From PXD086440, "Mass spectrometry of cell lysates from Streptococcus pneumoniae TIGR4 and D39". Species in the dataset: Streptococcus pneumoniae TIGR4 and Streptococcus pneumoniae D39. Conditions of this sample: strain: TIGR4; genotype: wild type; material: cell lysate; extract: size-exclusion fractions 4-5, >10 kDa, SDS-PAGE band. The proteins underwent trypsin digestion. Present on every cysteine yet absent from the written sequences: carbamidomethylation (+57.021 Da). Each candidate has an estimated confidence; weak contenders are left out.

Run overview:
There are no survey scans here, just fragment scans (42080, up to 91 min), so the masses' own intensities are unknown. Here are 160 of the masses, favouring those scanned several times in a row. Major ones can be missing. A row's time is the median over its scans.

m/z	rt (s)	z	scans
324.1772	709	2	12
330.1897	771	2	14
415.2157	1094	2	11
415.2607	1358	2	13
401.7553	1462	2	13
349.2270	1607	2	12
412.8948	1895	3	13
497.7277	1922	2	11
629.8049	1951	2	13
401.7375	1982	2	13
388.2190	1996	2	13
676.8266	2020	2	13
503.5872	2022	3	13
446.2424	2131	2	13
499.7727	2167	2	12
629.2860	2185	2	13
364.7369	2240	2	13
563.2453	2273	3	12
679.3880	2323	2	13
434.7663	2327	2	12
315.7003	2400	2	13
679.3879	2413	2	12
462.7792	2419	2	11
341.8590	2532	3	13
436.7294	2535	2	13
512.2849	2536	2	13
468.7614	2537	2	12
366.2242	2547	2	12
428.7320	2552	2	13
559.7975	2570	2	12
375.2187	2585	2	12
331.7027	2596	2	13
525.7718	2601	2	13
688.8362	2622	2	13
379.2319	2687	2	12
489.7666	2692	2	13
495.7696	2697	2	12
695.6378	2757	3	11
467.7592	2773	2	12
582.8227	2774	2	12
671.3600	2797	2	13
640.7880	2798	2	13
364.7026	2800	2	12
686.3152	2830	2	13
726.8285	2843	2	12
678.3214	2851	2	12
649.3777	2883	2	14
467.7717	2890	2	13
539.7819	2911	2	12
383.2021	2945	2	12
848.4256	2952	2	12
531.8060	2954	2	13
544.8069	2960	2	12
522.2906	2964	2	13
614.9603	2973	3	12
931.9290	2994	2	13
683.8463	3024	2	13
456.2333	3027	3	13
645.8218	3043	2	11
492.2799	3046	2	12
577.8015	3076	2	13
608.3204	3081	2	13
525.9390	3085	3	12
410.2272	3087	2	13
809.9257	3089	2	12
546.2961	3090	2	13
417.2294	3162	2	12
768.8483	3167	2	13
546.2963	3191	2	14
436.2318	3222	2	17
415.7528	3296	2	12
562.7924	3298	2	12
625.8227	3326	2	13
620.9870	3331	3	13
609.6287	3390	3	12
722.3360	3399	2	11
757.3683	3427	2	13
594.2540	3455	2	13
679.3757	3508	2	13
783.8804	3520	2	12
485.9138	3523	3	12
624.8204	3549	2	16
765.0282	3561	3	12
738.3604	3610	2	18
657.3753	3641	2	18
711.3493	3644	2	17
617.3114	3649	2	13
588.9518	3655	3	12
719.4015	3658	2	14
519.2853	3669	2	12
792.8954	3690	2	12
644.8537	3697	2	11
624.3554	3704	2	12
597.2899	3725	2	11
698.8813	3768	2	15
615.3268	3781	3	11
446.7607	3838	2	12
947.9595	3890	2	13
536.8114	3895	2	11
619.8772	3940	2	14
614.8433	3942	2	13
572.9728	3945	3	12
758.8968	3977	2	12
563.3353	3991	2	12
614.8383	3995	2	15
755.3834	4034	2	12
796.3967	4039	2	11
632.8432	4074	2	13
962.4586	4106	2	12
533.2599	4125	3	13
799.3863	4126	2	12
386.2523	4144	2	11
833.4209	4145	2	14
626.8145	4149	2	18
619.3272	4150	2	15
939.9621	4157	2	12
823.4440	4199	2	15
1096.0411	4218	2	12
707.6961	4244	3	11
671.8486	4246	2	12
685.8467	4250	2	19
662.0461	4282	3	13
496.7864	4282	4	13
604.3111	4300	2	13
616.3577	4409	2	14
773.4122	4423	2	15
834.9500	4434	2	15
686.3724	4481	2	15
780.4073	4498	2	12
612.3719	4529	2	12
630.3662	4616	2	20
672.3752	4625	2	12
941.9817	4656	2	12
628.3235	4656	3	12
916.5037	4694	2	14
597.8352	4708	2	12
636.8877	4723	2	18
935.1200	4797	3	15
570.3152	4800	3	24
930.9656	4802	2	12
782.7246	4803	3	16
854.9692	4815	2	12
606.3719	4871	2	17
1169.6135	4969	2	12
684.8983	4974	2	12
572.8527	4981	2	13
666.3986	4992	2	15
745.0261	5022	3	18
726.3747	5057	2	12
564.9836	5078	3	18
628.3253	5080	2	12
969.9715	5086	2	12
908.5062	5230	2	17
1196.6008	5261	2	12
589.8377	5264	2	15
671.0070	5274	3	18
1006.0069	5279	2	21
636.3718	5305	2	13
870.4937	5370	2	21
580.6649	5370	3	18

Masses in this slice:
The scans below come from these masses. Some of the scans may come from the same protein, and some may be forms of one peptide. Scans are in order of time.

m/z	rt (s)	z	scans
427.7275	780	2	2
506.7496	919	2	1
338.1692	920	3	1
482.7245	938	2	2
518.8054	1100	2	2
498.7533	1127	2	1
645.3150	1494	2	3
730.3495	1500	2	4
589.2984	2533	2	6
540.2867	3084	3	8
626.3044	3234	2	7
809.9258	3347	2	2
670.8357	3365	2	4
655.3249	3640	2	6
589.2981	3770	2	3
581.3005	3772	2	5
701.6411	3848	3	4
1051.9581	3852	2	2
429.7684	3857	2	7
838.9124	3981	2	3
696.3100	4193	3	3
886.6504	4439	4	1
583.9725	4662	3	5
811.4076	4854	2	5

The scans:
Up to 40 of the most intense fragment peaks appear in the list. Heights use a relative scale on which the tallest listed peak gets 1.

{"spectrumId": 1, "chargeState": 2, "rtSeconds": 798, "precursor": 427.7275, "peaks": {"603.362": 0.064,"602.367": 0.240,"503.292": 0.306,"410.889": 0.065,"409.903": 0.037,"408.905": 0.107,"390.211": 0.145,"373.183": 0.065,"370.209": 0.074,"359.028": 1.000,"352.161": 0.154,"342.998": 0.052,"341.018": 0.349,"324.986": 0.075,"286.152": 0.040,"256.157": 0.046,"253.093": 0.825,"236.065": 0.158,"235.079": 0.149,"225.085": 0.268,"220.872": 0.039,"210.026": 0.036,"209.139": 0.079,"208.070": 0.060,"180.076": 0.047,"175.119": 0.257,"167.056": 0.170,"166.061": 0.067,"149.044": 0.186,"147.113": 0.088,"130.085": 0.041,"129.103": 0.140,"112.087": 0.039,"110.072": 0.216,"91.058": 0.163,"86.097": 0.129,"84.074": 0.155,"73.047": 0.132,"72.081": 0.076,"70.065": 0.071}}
Leading candidate: DHVLSQR, probability 0.99
Source protein: Oligoendopeptidase F (pepF, A0A0H2ZL72)
Peak annotations: [(175.119, "y1"), (390.211, "y3"), (503.292, "y4"), (602.367, "y5"), (370.209, "y6^2+"), (253.093, "b2"), (352.161, "b3"), (286.152, "y2-NH3"), (373.183, "y3-NH3"), (235.079, "b2-H2O"), (72.081, "V immonium"), (86.097, "L/I immonium"), (110.072, "H immonium"), (112.087, "R-NH3 immonium")]

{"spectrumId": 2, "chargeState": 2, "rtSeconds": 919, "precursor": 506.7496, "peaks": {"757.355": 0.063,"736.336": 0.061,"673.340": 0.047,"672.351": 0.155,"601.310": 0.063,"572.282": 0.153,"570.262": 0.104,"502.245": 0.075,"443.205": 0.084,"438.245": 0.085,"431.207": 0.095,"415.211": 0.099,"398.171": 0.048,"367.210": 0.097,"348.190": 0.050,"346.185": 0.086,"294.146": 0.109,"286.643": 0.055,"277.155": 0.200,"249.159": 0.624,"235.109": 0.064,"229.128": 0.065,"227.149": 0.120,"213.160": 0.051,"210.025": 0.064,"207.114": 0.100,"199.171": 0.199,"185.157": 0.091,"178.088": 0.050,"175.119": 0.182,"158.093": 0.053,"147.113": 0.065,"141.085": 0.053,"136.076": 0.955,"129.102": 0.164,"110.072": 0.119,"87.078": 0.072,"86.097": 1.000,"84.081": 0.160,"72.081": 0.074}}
Leading candidate: LYAYAHM[Oxidation]K, probability 0.99
Source protein: a variant or close relative of Oligoendopeptidase F (pepF, A0A0H2ZL72)
Peak annotations: [(147.113, "y1"), (294.146, "y2"), (431.207, "y3"), (502.245, "y4"), (736.336, "y6"), (277.155, "b2"), (348.190, "b3"), (129.102, "y1-H2O"), (367.210, "y3-CH4SO"), (438.245, "y4-CH4SO"), (601.310, "y5-CH4SO"), (672.351, "y6-CH4SO"), (249.159, "a2"), (207.114, "internal-YA-CO"), (235.109, "internal-YA"), (398.171, "internal-YAY"), (443.205, "internal-AYAH"), (84.081, "K-NH3 immonium"), (86.097, "L/I immonium"), (110.072, "H immonium"), (136.076, "Y immonium")]

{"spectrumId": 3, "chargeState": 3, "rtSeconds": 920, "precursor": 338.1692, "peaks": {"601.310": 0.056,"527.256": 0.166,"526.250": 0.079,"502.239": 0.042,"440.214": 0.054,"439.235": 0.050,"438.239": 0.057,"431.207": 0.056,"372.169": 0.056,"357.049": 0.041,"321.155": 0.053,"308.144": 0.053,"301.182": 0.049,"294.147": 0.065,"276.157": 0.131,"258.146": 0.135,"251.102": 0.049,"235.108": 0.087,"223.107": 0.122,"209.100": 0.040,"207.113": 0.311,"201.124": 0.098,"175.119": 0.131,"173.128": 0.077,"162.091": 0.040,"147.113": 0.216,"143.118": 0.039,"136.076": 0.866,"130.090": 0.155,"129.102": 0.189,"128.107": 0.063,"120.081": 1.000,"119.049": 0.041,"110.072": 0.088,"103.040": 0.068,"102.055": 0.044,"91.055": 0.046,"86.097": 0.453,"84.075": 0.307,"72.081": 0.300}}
The same neutral mass as scan 2, in a different charge state and at about the same time. The peaks in common include scan 2's y1, y2, y3 and y4.
Leading candidate: LYAYAHM[Oxidation]K, probability 0.98
Source protein: a variant or close relative of Oligoendopeptidase F (pepF, A0A0H2ZL72)
Peak annotations: [(147.113, "y1"), (294.147, "y2"), (431.207, "y3"), (502.239, "y4"), (129.102, "y1-H2O"), (601.310, "y5-CH4SO"), (372.169, "internal-YAH"), (86.097, "L/I immonium"), (110.072, "H immonium"), (136.076, "Y immonium")]

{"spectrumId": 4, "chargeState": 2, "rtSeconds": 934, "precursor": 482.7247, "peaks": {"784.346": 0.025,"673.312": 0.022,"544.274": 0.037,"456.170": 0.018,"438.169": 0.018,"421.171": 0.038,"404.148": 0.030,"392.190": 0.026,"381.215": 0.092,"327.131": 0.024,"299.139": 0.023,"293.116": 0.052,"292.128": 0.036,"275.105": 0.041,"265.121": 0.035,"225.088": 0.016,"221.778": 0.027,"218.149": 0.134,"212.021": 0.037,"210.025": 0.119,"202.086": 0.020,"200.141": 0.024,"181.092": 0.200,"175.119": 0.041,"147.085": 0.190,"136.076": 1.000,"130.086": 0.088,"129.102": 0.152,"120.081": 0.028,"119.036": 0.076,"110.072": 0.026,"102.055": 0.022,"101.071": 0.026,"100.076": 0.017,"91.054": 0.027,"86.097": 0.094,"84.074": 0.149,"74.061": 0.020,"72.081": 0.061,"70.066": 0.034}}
Leading candidate: YQEYYAK, probability 0.98
Source protein: Oligoendopeptidase F (pepF, A0A0H2ZL72)
Peak annotations: [(218.149, "y2"), (381.215, "y3"), (544.274, "y4"), (673.312, "y5"), (292.128, "b2"), (421.171, "b3"), (129.102, "y1-H2O"), (130.086, "y1-NH3"), (200.141, "y2-H2O"), (784.346, "y6-NH3"), (392.190, "y6-H2O^2+"), (275.105, "b2-NH3"), (404.148, "b3-NH3"), (299.139, "internal-YY-CO"), (327.131, "internal-YY"), (101.071, "Q immonium"), (102.055, "E immonium"), (136.076, "Y immonium")]

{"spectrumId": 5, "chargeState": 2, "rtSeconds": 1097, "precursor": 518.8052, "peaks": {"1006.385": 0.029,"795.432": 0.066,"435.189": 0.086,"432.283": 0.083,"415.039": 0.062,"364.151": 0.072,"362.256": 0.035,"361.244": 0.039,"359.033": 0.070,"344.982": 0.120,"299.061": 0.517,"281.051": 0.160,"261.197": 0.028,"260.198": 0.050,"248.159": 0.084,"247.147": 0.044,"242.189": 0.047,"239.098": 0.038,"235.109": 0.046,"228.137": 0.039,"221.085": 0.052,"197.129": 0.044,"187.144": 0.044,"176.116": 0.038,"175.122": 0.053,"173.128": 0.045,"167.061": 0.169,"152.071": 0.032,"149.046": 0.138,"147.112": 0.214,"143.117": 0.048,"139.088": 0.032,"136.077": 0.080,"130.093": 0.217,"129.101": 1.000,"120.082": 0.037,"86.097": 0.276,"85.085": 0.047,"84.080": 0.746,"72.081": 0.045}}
Leading candidate: LKAYEAITK, probability 0.98
Source protein: DNA-directed RNA polymerase subunit beta (rpoB, Q97NQ7)
Peak annotations: [(147.112, "y1"), (248.159, "y2"), (361.244, "y3"), (432.283, "y4"), (795.432, "y7"), (242.189, "b2"), (129.101, "y1-H2O"), (84.080, "K-NH3 immonium"), (86.097, "L/I immonium"), (136.077, "Y immonium")]

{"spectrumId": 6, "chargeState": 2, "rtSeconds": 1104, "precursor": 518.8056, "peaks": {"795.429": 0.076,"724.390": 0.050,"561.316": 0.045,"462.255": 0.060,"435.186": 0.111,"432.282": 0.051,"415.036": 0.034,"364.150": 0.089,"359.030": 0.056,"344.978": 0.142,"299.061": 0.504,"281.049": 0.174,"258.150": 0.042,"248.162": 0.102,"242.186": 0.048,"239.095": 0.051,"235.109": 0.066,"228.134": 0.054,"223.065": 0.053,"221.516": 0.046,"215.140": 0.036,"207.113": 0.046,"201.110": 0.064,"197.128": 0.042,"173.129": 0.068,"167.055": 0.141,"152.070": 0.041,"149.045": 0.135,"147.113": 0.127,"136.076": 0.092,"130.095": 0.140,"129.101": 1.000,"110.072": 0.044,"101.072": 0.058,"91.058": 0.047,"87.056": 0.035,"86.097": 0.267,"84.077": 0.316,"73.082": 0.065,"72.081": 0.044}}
The same precursor as scan 5 and at about the same time. Recurring here: scan 5's b2, y1, y2, y4 and y7.
Leading candidate: LKAYEAITK, probability 0.99
Source protein: DNA-directed RNA polymerase subunit beta (rpoB, Q97NQ7)
Peak annotations: [(147.113, "y1"), (248.162, "y2"), (432.282, "y4"), (561.316, "y5"), (724.390, "y6"), (795.429, "y7"), (462.255, "y8^2+"), (242.186, "b2"), (129.101, "y1-H2O"), (86.097, "L/I immonium"), (136.076, "Y immonium")]

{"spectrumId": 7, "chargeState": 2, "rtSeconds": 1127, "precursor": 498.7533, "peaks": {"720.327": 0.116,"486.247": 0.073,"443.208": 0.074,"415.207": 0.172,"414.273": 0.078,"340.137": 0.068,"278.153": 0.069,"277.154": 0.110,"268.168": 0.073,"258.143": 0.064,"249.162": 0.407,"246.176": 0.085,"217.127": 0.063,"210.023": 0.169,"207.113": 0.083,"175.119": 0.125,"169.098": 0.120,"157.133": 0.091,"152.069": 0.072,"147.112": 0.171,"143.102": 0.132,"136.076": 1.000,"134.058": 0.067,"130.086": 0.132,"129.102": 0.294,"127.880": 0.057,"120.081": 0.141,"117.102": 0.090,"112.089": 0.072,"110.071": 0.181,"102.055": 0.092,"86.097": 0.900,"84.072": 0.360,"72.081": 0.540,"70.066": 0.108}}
Against scan 2, this peptide measures about 15.99 Da lighter. The peaks in common include scan 2's b2 and y1. Shifted by that mass: that scan's y2 to 278.153, y3 to 415.207, y4 to 486.247.
Leading candidate: LYAYAHMK, probability 0.98
Source protein: a variant or close relative of Oligoendopeptidase F (pepF, A0A0H2ZL72)
Peak annotations: [(147.112, "y1"), (278.153, "y2"), (415.207, "y3"), (486.247, "y4"), (277.154, "b2"), (129.102, "y1-H2O"), (130.086, "y1-NH3"), (249.162, "a2"), (86.097, "L/I immonium"), (110.071, "H immonium"), (136.076, "Y immonium")]

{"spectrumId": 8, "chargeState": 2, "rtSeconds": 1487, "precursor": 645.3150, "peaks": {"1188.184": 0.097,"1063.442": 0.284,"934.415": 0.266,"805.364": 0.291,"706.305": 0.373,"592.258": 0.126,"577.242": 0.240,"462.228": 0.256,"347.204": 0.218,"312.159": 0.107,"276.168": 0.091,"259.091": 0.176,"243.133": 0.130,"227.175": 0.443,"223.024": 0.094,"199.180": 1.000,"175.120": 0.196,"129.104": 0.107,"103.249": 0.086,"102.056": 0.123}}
Leading candidate: LLEEVEDDATR, probability 0.99
Source protein: Oligoendopeptidase F (pepF, A0A0H2ZL72)
Peak annotations: [(175.120, "y1"), (276.168, "y2"), (347.204, "y3"), (462.228, "y4"), (706.305, "y6"), (805.364, "y7"), (934.415, "y8"), (1063.442, "y9"), (227.175, "b2"), (199.180, "a2"), (243.133, "internal-LE"), (259.091, "internal-EE"), (102.056, "E immonium")]

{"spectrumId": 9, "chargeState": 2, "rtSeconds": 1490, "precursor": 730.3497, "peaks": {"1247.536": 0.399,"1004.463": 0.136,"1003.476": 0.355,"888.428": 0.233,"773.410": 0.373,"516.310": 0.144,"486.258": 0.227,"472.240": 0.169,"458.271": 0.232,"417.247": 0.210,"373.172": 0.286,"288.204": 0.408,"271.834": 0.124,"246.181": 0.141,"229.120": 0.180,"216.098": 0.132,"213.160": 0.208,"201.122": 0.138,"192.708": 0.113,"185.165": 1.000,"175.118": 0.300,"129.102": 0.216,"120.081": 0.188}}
Leading candidate: VLDEDDQEVELR, probability 0.99
Source protein: DNA-directed RNA polymerase subunit beta (rpoB, Q97NQ7)
Peak annotations: [(175.118, "y1"), (288.204, "y2"), (417.247, "y3"), (516.310, "y4"), (773.410, "y6"), (888.428, "y7"), (1003.476, "y8"), (1247.536, "y10"), (213.160, "b2"), (185.165, "a2"), (201.122, "internal-LD-CO"), (229.120, "internal-LD")]

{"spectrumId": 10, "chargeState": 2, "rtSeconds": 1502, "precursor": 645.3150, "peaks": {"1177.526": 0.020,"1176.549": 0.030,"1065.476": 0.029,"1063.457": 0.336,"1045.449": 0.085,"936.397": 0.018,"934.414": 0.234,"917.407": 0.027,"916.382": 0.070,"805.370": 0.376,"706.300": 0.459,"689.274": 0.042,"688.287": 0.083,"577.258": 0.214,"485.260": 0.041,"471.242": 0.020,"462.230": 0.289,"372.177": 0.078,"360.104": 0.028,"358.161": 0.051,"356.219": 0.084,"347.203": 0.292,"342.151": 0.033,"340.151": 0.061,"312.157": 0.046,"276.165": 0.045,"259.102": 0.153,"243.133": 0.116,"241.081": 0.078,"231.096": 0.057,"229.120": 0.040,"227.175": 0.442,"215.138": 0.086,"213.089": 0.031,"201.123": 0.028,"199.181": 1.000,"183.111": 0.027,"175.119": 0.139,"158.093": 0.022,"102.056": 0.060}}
The same precursor as scan 8 and at about the same time. The peaks in common include scan 8's y1, y2, y3, y4, y6, y7, y8 and y9.
Leading candidate: LLEEVEDDATR, probability 0.99
Source protein: Oligoendopeptidase F (pepF, A0A0H2ZL72)
Peak annotations: [(175.119, "y1"), (276.165, "y2"), (347.203, "y3"), (462.230, "y4"), (577.258, "y5"), (706.300, "y6"), (805.370, "y7"), (934.414, "y8"), (1063.457, "y9"), (1176.549, "y10"), (227.175, "b2"), (356.219, "b3"), (485.260, "b4"), (158.093, "y1-NH3"), (688.287, "y6-H2O"), (689.274, "y6-NH3"), (1045.449, "y9-H2O"), (199.181, "a2"), (201.123, "internal-EV-CO"), (215.138, "internal-LE-CO"), (229.120, "internal-EV"), (243.133, "internal-LE"), (340.151, "internal-EEV-H2O"), (358.161, "internal-EEV"), (360.104, "internal-EDD"), (372.177, "internal-LEE"), (471.242, "internal-LEEV"), (102.056, "E immonium")]

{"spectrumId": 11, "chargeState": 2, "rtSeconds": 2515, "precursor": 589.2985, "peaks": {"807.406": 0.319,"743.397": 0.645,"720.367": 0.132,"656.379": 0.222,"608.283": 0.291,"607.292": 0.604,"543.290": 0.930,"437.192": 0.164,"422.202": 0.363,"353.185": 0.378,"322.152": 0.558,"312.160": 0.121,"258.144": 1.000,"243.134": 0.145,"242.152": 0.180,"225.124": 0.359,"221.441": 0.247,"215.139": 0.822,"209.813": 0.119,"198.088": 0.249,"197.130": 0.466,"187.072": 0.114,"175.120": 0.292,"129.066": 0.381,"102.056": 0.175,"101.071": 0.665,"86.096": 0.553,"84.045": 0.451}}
Leading candidate: ELQSLGLDM[Oxidation]R, probability 0.99
Source protein: DNA-directed RNA polymerase subunit beta (rpoB, Q97NQ7)
Peak annotations: [(175.120, "y1"), (322.152, "y2"), (607.292, "y5"), (720.367, "y6"), (807.406, "y7"), (243.134, "b2"), (543.290, "y5-CH4SO"), (656.379, "y6-CH4SO"), (225.124, "b2-H2O"), (353.185, "b3-H2O"), (102.056, "a1"), (215.139, "a2"), (258.144, "internal-SLG"), (84.045, "E-H2O immonium"), (86.096, "L/I immonium"), (101.071, "Q immonium")]

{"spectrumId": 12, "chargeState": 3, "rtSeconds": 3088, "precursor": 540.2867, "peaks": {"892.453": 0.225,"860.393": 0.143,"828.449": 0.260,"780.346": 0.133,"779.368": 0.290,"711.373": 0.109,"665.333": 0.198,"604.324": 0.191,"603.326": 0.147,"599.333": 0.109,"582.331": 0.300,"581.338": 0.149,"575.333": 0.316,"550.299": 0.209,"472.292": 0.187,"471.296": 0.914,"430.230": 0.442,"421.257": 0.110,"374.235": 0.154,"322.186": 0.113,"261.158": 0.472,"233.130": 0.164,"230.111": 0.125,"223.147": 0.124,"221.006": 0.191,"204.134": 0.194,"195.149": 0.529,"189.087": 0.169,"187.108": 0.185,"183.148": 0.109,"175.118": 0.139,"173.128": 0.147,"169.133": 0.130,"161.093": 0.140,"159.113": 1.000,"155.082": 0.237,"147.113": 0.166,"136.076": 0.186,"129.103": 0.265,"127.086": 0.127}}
Leading candidate: SVGPYSTVTQQPLGGK, probability 0.99
Source protein: DNA-directed RNA polymerase subunit beta (rpoB, Q97NQ7)
Peak annotations: [(147.113, "y1"), (204.134, "y2"), (261.158, "y3"), (374.235, "y4"), (471.296, "y5"), (828.449, "y8"), (187.108, "b2"), (892.453, "b9"), (129.103, "y1-H2O"), (582.331, "y6-NH3"), (159.113, "a2"), (127.086, "internal-GP-CO"), (155.082, "internal-GP"), (161.093, "internal-ST-CO"), (189.087, "internal-ST"), (430.230, "internal-TVTQ"), (136.076, "Y immonium")]

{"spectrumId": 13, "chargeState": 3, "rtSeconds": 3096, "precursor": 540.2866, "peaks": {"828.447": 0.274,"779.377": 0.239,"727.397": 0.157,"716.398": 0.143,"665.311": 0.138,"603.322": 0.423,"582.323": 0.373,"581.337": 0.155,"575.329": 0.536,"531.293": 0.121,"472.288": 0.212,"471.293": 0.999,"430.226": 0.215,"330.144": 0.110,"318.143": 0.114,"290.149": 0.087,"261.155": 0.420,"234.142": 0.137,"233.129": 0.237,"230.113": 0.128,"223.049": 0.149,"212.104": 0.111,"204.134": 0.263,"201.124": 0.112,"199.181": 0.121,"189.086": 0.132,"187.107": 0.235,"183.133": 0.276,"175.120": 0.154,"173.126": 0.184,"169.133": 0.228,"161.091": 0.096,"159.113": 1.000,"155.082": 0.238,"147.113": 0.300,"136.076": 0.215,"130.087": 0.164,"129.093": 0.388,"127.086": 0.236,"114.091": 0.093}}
Same precursor as scan 12 and at about the same time. Shared peaks include scan 12's b2, y1, y2, y3, y5 and y8.
Leading candidate: SVGPYSTVTQQPLGGK, probability 0.90
Source protein: DNA-directed RNA polymerase subunit beta (rpoB, Q97NQ7)
Peak annotations: [(147.113, "y1"), (204.134, "y2"), (261.155, "y3"), (471.293, "y5"), (727.397, "y7"), (828.447, "y8"), (187.107, "b2"), (130.087, "y1-NH3"), (582.323, "y6-NH3"), (159.113, "a2"), (127.086, "internal-GP-CO"), (155.082, "internal-GP"), (161.091, "internal-ST-CO"), (173.126, "internal-TV-CO"), (189.086, "internal-ST"), (201.124, "internal-TV"), (230.113, "internal-TQ"), (318.143, "internal-GPY"), (430.226, "internal-TVTQ"), (136.076, "Y immonium")]

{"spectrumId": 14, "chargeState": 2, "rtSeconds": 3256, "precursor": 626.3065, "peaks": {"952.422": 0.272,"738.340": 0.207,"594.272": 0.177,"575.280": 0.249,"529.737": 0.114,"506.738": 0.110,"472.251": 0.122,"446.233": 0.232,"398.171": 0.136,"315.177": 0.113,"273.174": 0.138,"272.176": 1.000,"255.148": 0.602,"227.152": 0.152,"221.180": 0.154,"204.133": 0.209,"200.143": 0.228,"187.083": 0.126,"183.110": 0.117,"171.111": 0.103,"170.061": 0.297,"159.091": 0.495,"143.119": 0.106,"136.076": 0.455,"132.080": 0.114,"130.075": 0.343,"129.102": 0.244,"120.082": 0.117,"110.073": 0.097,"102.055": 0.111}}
Leading candidate: WIDVYENQGK, probability 0.99
Source protein: Oligoendopeptidase F (pepF, A0A0H2ZL72)
Peak annotations: [(204.133, "y2"), (446.233, "y4"), (575.280, "y5"), (738.340, "y6"), (952.422, "y8"), (129.102, "y1-H2O"), (272.176, "a2"), (102.055, "E immonium"), (136.076, "Y immonium"), (159.091, "W immonium")]

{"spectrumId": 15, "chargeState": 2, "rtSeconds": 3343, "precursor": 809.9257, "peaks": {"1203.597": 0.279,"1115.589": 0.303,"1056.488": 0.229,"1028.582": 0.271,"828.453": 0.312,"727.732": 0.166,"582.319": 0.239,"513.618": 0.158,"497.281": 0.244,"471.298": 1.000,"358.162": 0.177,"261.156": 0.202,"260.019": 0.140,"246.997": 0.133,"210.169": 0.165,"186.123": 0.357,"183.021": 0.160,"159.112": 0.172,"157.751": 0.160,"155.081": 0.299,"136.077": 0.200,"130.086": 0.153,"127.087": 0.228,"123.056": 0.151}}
Same neutral mass as scan 13, in a different charge state, but 4 min later. Recurring here: that scan's y3, y5 and y8.
Leading candidate: SVGPYSTVTQQPLGGK, probability 0.90
Source protein: DNA-directed RNA polymerase subunit beta (rpoB, Q97NQ7)
Peak annotations: [(261.156, "y3"), (471.298, "y5"), (828.453, "y8"), (1028.582, "y10"), (1115.589, "y11"), (130.086, "y1-NH3"), (186.123, "y2-H2O"), (582.319, "y6-NH3"), (159.112, "a2"), (127.087, "internal-GP-CO"), (155.081, "internal-GP"), (136.077, "Y immonium")]

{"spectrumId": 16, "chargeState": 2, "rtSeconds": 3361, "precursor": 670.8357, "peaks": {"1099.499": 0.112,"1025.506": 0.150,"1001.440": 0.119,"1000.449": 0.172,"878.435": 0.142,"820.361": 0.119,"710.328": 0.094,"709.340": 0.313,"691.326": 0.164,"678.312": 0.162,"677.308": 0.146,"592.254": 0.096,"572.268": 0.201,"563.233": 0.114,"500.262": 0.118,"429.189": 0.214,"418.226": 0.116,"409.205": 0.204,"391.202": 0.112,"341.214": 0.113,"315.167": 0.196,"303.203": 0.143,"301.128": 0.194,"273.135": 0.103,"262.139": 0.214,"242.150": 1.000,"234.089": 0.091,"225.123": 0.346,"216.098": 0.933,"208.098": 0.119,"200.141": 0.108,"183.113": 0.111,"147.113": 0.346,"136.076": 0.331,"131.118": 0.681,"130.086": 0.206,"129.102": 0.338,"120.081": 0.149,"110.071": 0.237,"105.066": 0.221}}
Leading candidate: LQVYQHYFDK, probability 0.99
Source protein: Oligoendopeptidase F (pepF, A0A0H2ZL72)
Peak annotations: [(147.113, "y1"), (262.139, "y2"), (409.205, "y3"), (572.268, "y4"), (709.340, "y5"), (1000.449, "y7"), (1099.499, "y8"), (242.150, "b2"), (341.214, "b3"), (129.102, "y1-H2O"), (130.086, "y1-NH3"), (391.202, "y3-H2O"), (691.326, "y5-H2O"), (820.361, "y6-NH3"), (225.123, "b2-NH3"), (273.135, "internal-HY-CO"), (301.128, "internal-HY"), (429.189, "internal-YQH"), (592.254, "internal-YQHY"), (110.071, "H immonium"), (120.081, "F immonium"), (136.076, "Y immonium")]
Another precursor seems to contribute: SQVFSISGDDGVK (2+, m/z 669.83): b2 216.098, y3 303.203, b3 315.167, y4 418.226, y7 677.308

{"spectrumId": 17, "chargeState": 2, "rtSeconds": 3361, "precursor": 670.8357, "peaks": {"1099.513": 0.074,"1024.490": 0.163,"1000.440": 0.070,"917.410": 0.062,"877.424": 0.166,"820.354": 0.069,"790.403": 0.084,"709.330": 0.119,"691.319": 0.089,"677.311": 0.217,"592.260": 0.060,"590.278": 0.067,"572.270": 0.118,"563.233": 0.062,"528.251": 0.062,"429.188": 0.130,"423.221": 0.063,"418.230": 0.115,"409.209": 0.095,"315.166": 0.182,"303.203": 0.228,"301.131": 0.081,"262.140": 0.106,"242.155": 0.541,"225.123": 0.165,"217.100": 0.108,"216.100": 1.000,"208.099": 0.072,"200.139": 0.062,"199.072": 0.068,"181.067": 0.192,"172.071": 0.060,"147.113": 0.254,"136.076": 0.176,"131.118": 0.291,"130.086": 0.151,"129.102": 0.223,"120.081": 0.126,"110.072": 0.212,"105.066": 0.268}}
The same precursor as scan 16 and at about the same time. Recurring here: scan 16's y1, y2, y3, y4, y5 and y8.
Leading candidate: LQVYQHYFDK, probability 0.99
Source protein: Oligoendopeptidase F (pepF, A0A0H2ZL72)
Peak annotations: [(147.113, "y1"), (262.140, "y2"), (409.209, "y3"), (572.270, "y4"), (709.330, "y5"), (1099.513, "y8"), (129.102, "y1-H2O"), (130.086, "y1-NH3"), (691.319, "y5-H2O"), (820.354, "y6-NH3"), (225.123, "b2-NH3"), (429.188, "internal-YQH"), (110.072, "H immonium"), (120.081, "F immonium"), (136.076, "Y immonium")]
Another precursor seems to contribute: SQVFSISGDDGVK (2+, m/z 669.83): y3 303.203, b3 315.166, y4 418.230, y6 590.278, y7 677.311, y9 877.424, y10 1024.490

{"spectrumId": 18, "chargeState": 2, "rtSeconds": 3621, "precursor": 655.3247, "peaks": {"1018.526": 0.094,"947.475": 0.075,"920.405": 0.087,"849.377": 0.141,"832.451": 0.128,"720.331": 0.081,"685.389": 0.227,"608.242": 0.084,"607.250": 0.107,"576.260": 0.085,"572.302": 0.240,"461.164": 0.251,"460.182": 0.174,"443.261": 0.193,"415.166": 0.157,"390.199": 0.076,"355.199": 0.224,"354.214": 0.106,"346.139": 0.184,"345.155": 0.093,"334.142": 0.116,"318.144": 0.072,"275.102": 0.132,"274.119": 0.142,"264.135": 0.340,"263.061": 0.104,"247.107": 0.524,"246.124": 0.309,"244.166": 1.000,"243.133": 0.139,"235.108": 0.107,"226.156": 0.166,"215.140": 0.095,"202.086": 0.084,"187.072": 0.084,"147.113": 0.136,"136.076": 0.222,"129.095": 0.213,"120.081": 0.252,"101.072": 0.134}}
Leading candidate: QYADFLEAQPK, probability 0.99
Source protein: Oligoendopeptidase F (pepF, A0A0H2ZL72)
Peak annotations: [(147.113, "y1"), (244.166, "y2"), (443.261, "y4"), (572.302, "y5"), (685.389, "y6"), (832.451, "y7"), (947.475, "y8"), (1018.526, "y9"), (226.156, "y2-H2O"), (354.214, "y3-H2O"), (355.199, "y3-NH3"), (274.119, "b2-H2O"), (275.102, "b2-NH3"), (345.155, "b3-H2O"), (346.139, "b3-NH3"), (460.182, "b4-H2O"), (461.164, "b4-NH3"), (607.250, "b5-H2O"), (608.242, "b5-NH3"), (720.331, "b6-H2O"), (849.377, "b7-H2O"), (920.405, "b8-H2O"), (101.072, "a1"), (264.135, "a2"), (187.072, "internal-AD"), (215.140, "internal-LE-CO"), (235.108, "internal-YA"), (243.133, "internal-LE"), (334.142, "internal-ADF"), (120.081, "F immonium"), (136.076, "Y immonium")]

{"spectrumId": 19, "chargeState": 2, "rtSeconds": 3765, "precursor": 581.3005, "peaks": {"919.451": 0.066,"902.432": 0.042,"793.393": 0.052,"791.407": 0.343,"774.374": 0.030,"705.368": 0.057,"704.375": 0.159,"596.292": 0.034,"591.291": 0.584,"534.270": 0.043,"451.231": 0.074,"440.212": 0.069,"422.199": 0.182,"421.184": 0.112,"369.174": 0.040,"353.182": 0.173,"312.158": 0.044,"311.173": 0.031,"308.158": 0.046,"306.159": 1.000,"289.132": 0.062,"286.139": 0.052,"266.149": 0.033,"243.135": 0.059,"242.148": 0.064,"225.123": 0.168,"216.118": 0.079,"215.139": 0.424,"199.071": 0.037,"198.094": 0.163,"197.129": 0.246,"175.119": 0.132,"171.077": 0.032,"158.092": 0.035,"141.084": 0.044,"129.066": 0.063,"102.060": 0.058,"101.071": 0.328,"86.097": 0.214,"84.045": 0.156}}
Relative to scan 11, the neutral mass is about 16.00 Da lighter. Shared peaks include scan 11's b2 and y1. Shifted by that mass: that scan's y2 to 306.159, y5 to 591.291, y6 to 704.375, y7 to 791.407.
Leading candidate: ELQSLGLDMR, probability 0.99
Source protein: DNA-directed RNA polymerase subunit beta (rpoB, Q97NQ7)
Peak annotations: [(175.119, "y1"), (306.159, "y2"), (421.184, "y3"), (534.270, "y4"), (591.291, "y5"), (704.375, "y6"), (791.407, "y7"), (243.135, "b2"), (158.092, "y1-NH3"), (289.132, "y2-NH3"), (774.374, "y7-NH3"), (902.432, "y8-NH3"), (451.231, "y8-H2O^2+"), (225.123, "b2-H2O"), (353.182, "b3-H2O"), (440.212, "b4-H2O"), (215.139, "a2"), (242.148, "internal-LQ"), (286.139, "internal-GLD"), (84.045, "E-H2O immonium"), (86.097, "L/I immonium"), (101.071, "Q immonium")]

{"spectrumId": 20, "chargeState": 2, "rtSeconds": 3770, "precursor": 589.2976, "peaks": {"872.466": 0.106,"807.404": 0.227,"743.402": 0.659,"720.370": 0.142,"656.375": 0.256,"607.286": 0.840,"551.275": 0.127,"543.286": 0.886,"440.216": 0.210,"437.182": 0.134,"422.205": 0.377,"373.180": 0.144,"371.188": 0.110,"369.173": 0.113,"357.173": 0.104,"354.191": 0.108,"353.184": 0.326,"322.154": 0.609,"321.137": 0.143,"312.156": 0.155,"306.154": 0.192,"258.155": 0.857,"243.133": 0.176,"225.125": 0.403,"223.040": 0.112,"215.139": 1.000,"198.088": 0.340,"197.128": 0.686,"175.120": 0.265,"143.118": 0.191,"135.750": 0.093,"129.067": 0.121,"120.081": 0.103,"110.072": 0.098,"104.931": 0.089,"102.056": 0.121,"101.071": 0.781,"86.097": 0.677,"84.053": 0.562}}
The same precursor as scan 11, but 21 min later. Recurring here: scan 11's b2, y1, y2, y5, y6 and y7.
Leading candidate: ELQSLGLDM[Oxidation]R, probability 0.99
Source protein: DNA-directed RNA polymerase subunit beta (rpoB, Q97NQ7)
Peak annotations: [(175.120, "y1"), (322.154, "y2"), (437.182, "y3"), (607.286, "y5"), (720.370, "y6"), (807.404, "y7"), (243.133, "b2"), (371.188, "b3"), (258.155, "y2-CH4SO"), (373.180, "y3-CH4SO"), (543.286, "y5-CH4SO"), (656.375, "y6-CH4SO"), (743.402, "y7-CH4SO"), (225.125, "b2-H2O"), (353.184, "b3-H2O"), (440.216, "b4-H2O"), (102.056, "a1"), (215.139, "a2"), (86.097, "L/I immonium"), (101.071, "Q immonium")]

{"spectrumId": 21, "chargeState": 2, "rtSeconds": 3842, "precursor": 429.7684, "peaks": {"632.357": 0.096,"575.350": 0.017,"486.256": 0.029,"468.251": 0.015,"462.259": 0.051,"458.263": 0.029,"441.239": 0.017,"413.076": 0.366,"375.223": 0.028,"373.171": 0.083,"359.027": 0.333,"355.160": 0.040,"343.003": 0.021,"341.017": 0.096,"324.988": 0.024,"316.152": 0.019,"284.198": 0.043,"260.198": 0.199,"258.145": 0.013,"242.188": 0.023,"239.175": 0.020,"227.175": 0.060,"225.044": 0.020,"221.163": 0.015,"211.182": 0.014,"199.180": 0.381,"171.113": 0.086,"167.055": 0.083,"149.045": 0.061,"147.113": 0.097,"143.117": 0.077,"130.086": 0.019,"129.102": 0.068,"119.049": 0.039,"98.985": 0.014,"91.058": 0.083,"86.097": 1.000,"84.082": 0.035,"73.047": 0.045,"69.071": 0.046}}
Leading candidate: ILGISDLK, probability 0.99
Source protein: Oligoendopeptidase F (pepF, A0A0H2ZL72)
Peak annotations: [(147.113, "y1"), (260.198, "y2"), (375.223, "y3"), (462.259, "y4"), (575.350, "y5"), (632.357, "y6"), (227.175, "b2"), (284.198, "b3"), (129.102, "y1-H2O"), (130.086, "y1-NH3"), (242.188, "y2-H2O"), (199.180, "a2"), (143.117, "internal-LG-CO"), (171.113, "internal-LG"), (258.145, "internal-GIS"), (316.152, "internal-ISD"), (373.171, "internal-GISD"), (84.082, "K-NH3 immonium"), (86.097, "L/I immonium")]

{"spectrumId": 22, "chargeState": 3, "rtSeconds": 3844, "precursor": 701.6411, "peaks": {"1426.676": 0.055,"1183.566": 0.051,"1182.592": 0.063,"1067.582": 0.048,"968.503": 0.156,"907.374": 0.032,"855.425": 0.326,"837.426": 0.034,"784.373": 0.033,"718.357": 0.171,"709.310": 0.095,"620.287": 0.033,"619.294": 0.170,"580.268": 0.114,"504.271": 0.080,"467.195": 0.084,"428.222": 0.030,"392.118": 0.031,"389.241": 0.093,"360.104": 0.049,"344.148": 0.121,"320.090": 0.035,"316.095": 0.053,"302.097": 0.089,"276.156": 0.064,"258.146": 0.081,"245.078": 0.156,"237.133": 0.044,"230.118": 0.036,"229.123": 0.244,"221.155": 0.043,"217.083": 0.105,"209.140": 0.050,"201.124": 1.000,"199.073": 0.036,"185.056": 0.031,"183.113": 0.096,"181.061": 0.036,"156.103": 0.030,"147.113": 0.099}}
Leading candidate: DLDEGM[Oxidation]DEDVIHVDDLEK, probability 0.99
Source protein: DNA-directed RNA polymerase subunit beta (rpoB, Q97NQ7)
Peak annotations: [(147.113, "y1"), (276.156, "y2"), (389.241, "y3"), (504.271, "y4"), (619.294, "y5"), (718.357, "y6"), (855.425, "y7"), (428.222, "y7^2+"), (968.503, "y8"), (1067.582, "y9"), (1182.592, "y10"), (1426.676, "y12"), (229.123, "b2"), (344.148, "b3"), (258.146, "y2-H2O"), (837.426, "y7-H2O"), (201.124, "a2"), (217.083, "internal-DE-CO"), (245.078, "internal-DE"), (320.090, "internal-GM[Oxidation]D"), (360.104, "internal-DED")]

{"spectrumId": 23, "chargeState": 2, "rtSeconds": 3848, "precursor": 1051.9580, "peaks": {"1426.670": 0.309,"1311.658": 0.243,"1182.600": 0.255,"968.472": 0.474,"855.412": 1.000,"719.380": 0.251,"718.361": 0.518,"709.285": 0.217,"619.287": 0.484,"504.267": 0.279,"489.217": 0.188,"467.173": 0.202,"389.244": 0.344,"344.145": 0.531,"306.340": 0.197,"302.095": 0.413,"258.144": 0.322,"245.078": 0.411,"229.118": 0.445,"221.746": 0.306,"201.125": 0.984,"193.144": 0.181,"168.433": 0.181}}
Same neutral mass as scan 22, at another charge and at about the same time. Shared peaks include scan 22's b2, b3, y3, y4, y6, y10 and y12.
Leading candidate: DLDEGM[Oxidation]DEDVIHVDDLEK, probability 0.99
Source protein: DNA-directed RNA polymerase subunit beta (rpoB, Q97NQ7)
Peak annotations: [(389.244, "y3"), (504.267, "y4"), (718.361, "y6"), (1182.600, "y10"), (1426.670, "y12"), (229.118, "b2"), (344.145, "b3"), (258.144, "y2-H2O"), (201.125, "a2"), (245.078, "internal-DE")]

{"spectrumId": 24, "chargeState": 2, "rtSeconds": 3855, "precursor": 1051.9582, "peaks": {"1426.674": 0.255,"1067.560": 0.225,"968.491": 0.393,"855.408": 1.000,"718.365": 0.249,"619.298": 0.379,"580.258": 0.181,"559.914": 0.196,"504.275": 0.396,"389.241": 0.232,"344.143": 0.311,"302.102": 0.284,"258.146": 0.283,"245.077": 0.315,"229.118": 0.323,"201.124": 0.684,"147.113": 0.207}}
Same neutral mass as scan 22, in a different charge state and at about the same time. The peaks in common include that scan's y3, y4, y5, y6, y7, y8, y9 and y12.
Leading candidate: DLDEGM[Oxidation]DEDVIHVDDLEK, probability 0.99
Source protein: DNA-directed RNA polymerase subunit beta (rpoB, Q97NQ7)
Peak annotations: [(147.113, "y1"), (389.241, "y3"), (504.275, "y4"), (619.298, "y5"), (718.365, "y6"), (855.408, "y7"), (968.491, "y8"), (1067.560, "y9"), (1426.674, "y12"), (229.118, "b2"), (344.143, "b3"), (258.146, "y2-H2O"), (201.124, "a2"), (245.077, "internal-DE")]

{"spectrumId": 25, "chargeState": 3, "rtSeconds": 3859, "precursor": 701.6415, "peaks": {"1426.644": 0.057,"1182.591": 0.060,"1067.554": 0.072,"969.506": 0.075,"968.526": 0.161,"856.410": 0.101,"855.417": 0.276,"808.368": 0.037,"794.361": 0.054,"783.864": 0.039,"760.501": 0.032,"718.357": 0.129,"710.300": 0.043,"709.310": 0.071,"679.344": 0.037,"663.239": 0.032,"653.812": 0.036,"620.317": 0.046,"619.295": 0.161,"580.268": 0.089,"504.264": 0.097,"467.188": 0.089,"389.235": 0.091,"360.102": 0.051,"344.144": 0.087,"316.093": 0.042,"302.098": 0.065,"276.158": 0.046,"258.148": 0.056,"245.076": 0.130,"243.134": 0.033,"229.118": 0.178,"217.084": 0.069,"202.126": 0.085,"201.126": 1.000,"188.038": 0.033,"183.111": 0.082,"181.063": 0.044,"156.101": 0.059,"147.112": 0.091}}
The same neutral mass as scan 24, in a different charge state and at about the same time. Shared peaks include scan 24's y1, y3, y4, y5, y6, y7, y9 and y12.
Leading candidate: DLDEGM[Oxidation]DEDVIHVDDLEK, probability 0.99
Source protein: DNA-directed RNA polymerase subunit beta (rpoB, Q97NQ7)
Peak annotations: [(147.112, "y1"), (276.158, "y2"), (389.235, "y3"), (504.264, "y4"), (619.295, "y5"), (718.357, "y6"), (855.417, "y7"), (1067.554, "y9"), (1182.591, "y10"), (1426.644, "y12"), (229.118, "b2"), (344.144, "b3"), (258.148, "y2-H2O"), (201.126, "a2"), (243.134, "internal-LE"), (245.076, "internal-DE"), (302.098, "internal-DEG"), (360.102, "internal-DED"), (467.188, "internal-HVDD")]

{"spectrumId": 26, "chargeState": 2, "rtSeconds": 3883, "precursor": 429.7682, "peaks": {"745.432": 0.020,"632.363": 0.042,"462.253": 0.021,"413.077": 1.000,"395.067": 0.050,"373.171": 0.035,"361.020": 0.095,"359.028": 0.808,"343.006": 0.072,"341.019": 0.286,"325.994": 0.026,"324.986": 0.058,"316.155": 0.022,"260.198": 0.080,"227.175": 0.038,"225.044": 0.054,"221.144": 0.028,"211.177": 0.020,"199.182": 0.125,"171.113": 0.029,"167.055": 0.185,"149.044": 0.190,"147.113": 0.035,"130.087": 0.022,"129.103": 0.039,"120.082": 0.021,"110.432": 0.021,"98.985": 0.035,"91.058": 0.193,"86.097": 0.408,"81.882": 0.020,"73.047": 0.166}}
Same precursor as scan 21. Recurring here: that scan's b2, y1, y2, y4 and y6.
Leading candidate: ILGISDLK, probability 0.99
Source protein: Oligoendopeptidase F (pepF, A0A0H2ZL72)
Peak annotations: [(147.113, "y1"), (260.198, "y2"), (462.253, "y4"), (632.363, "y6"), (227.175, "b2"), (129.103, "y1-H2O"), (130.087, "y1-NH3"), (199.182, "a2"), (86.097, "L/I immonium")]

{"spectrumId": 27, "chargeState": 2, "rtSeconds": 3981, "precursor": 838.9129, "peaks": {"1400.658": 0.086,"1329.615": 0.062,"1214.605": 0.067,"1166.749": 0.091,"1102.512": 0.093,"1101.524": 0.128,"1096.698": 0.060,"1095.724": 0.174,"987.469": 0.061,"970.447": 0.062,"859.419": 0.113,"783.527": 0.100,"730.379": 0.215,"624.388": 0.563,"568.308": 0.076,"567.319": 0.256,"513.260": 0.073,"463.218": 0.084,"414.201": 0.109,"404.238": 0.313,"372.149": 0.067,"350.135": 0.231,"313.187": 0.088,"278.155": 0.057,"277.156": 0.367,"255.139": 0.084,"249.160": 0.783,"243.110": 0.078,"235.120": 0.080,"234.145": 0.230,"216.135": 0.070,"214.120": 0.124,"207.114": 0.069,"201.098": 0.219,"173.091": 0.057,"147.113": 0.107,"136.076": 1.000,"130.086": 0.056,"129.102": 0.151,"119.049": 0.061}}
Leading candidate: LYADLNQEYYGLSK, probability 0.99
Source protein: Oligoendopeptidase F (pepF, A0A0H2ZL72)
Peak annotations: [(147.113, "y1"), (234.145, "y2"), (567.319, "y5"), (730.379, "y6"), (859.419, "y7"), (987.469, "y8"), (1101.524, "y9"), (1214.605, "y10"), (1329.615, "y11"), (1400.658, "y12"), (277.156, "b2"), (463.218, "b4"), (129.102, "y1-H2O"), (130.086, "y1-NH3"), (216.135, "y2-H2O"), (970.447, "y8-NH3"), (249.160, "a2"), (243.110, "internal-NQ"), (350.135, "internal-YAD"), (372.149, "internal-NQE"), (414.201, "internal-ADLN"), (136.076, "Y immonium")]

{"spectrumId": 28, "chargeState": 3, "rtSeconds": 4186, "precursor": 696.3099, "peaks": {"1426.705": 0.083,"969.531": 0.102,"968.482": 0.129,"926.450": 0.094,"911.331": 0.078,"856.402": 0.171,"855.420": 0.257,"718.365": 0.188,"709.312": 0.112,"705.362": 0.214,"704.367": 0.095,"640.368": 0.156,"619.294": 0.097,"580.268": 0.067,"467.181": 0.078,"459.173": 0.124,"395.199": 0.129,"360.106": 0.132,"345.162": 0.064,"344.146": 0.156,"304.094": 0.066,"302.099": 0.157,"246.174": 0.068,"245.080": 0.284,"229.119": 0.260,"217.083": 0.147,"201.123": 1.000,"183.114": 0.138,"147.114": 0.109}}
Compared with scan 23, the neutral mass is about 15.99 Da lighter. Recurring here: that scan's b2, b3 and y6.
Leading candidate: DLDEGMDEDVIHVDDLEK, probability 0.90
Source protein: DNA-directed RNA polymerase subunit beta (rpoB, Q97NQ7)
Peak annotations: [(147.114, "y1"), (619.294, "y5"), (718.365, "y6"), (855.420, "y7"), (229.119, "b2"), (344.146, "b3"), (201.123, "a2"), (302.099, "internal-DEG"), (360.106, "internal-DED"), (459.173, "internal-DEDV")]

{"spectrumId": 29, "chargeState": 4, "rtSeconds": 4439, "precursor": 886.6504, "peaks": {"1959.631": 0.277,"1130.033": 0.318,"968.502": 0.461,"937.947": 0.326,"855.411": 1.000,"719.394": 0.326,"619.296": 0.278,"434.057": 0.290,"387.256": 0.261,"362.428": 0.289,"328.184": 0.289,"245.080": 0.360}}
Against scan 24, the neutral mass is about 1440.67 Da heavier. Recurring here: scan 24's y5, y7 and y8.
Leading candidate: VLDEDDQEVELRDLDEGM[Oxidation]DEDVIHVDDLEK, probability 0.60
Source protein: DNA-directed RNA polymerase subunit beta (rpoB, Q97NQ7), if the peptide is right
Peak annotations: [(619.296, "y5"), (855.411, "y7"), (968.502, "y8"), (328.184, "b3")]

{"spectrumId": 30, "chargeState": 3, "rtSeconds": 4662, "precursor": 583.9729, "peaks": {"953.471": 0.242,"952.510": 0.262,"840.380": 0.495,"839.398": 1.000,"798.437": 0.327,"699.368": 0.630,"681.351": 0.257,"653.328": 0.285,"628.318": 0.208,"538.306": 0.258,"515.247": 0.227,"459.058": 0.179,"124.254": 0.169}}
Leading candidate: KAEDALAVLGEDYLSR, probability 0.90
Source protein: Oligoendopeptidase F (pepF, A0A0H2ZL72)
Peak annotations: [(538.306, "y4"), (653.328, "y5"), (839.398, "y7"), (515.247, "b5"), (699.368, "b7"), (798.437, "b8"), (681.351, "b7-H2O")]

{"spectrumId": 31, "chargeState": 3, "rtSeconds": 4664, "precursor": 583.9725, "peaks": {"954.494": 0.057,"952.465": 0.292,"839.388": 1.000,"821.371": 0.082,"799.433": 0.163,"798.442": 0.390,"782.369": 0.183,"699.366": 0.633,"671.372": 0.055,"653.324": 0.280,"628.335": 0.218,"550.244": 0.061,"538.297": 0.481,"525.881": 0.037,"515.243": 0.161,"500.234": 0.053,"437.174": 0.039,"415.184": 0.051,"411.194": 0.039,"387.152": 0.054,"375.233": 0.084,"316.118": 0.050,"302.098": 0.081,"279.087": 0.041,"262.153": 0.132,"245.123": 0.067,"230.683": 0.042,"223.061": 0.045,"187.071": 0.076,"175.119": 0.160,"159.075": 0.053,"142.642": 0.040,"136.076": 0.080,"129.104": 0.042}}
The same precursor as scan 30 and at about the same time. Shared peaks include scan 30's b5, b7, b8, y4, y5 and y7.
Leading candidate: KAEDALAVLGEDYLSR, probability 0.99
Source protein: Oligoendopeptidase F (pepF, A0A0H2ZL72)
Peak annotations: [(175.119, "y1"), (262.153, "y2"), (375.233, "y3"), (538.297, "y4"), (653.324, "y5"), (782.369, "y6"), (839.388, "y7"), (952.465, "y8"), (515.243, "b5"), (628.335, "b6"), (699.366, "b7"), (798.442, "b8"), (245.123, "y2-NH3"), (821.371, "y7-H2O"), (411.194, "y7-H2O^2+"), (671.372, "a7"), (159.075, "internal-DA-CO"), (187.071, "internal-DA"), (302.098, "internal-GED"), (387.152, "internal-AEDA"), (415.184, "internal-LGED"), (136.076, "Y immonium")]

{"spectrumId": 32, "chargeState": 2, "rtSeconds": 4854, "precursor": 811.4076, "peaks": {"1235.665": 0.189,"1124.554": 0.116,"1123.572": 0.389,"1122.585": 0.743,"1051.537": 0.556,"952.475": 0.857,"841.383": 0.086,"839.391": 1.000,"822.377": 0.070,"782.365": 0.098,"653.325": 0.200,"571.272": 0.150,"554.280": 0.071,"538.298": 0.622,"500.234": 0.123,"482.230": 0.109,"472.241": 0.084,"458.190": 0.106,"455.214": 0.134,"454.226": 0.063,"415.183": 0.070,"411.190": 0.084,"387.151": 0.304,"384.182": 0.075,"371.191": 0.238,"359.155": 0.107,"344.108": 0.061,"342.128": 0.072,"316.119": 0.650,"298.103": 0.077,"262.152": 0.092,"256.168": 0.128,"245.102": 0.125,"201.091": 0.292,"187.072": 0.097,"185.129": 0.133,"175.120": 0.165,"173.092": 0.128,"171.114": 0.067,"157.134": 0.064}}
Relative to scan 31, this peptide measures about 128.10 Da lighter. Recurring here: that scan's y1, y2, y4, y5, y6, y7 and y8. Shifted by that mass: scan 31's b5 to 387.151 (b4 here), b6 to 500.234 (b5 here), b7 to 571.272 (b6 here).
Leading candidate: AEDALAVLGEDYLSR, probability 0.99
Source protein: Oligoendopeptidase F (pepF, A0A0H2ZL72)
Peak annotations: [(175.120, "y1"), (262.152, "y2"), (538.298, "y4"), (653.325, "y5"), (782.365, "y6"), (839.391, "y7"), (952.475, "y8"), (1051.537, "y9"), (1122.585, "y10"), (1235.665, "y11"), (316.119, "b3"), (387.151, "b4"), (500.234, "b5"), (571.272, "b6"), (822.377, "y7-NH3"), (411.190, "y7-H2O^2+"), (298.103, "b3-H2O"), (482.230, "b5-H2O"), (173.092, "a2"), (359.155, "a4"), (472.241, "a5"), (157.134, "internal-AL-CO"), (171.114, "internal-AV"), (185.129, "internal-AL"), (187.072, "internal-DA"), (256.168, "internal-ALA"), (371.191, "internal-DALA"), (415.183, "internal-LGED")]

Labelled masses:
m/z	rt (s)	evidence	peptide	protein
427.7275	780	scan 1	DHVLSQR	pepF
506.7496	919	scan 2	LYAYAHM[Oxidation]K	a variant or close relative of pepF
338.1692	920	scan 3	LYAYAHM[Oxidation]K	a variant or close relative of pepF
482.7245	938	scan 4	YQEYYAK	pepF
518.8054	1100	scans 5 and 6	LKAYEAITK	rpoB
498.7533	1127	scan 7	LYAYAHMK	a variant or close relative of pepF
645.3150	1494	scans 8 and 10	LLEEVEDDATR	pepF
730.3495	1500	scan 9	VLDEDDQEVELR	rpoB
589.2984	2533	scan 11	ELQSLGLDM[Oxidation]R	rpoB
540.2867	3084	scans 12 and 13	SVGPYSTVTQQPLGGK	rpoB
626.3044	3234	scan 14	WIDVYENQGK	pepF
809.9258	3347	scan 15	SVGPYSTVTQQPLGGK	rpoB
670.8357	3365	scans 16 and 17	LQVYQHYFDK	pepF
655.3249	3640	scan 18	QYADFLEAQPK	pepF
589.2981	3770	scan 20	ELQSLGLDM[Oxidation]R	rpoB
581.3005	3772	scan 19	ELQSLGLDMR	rpoB
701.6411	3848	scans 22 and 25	DLDEGM[Oxidation]DEDVIHVDDLEK	rpoB
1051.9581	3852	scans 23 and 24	DLDEGM[Oxidation]DEDVIHVDDLEK	rpoB
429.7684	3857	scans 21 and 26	ILGISDLK	pepF
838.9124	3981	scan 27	LYADLNQEYYGLSK	pepF
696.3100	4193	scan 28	DLDEGMDEDVIHVDDLEK	rpoB
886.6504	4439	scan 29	VLDEDDQEVELRDLDEGM[Oxidation]DEDVIHVDDLEK (uncertain)	rpoB, if the peptide is right
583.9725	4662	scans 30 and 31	KAEDALAVLGEDYLSR	pepF
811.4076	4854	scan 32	AEDALAVLGEDYLSR	pepF

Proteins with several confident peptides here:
- Scans 1, 2, 3, 4, 7, 8, 10, 14, 16, 17, 18, 21, 26, 27, 30, 31 and 32: 11 peptides of Oligoendopeptidase F (pepF, A0A0H2ZL72) or of its close relatives.
- Scans 5, 6, 9, 11, 12, 13, 15, 19, 20, 22, 23, 24, 25 and 28: 5 peptides of DNA-directed RNA polymerase subunit beta (rpoB, Q97NQ7). These scans cover residues 1048-1063, 1103-1111 and 1130-1169 of its 1203 residues. Scan 29 may belong here too.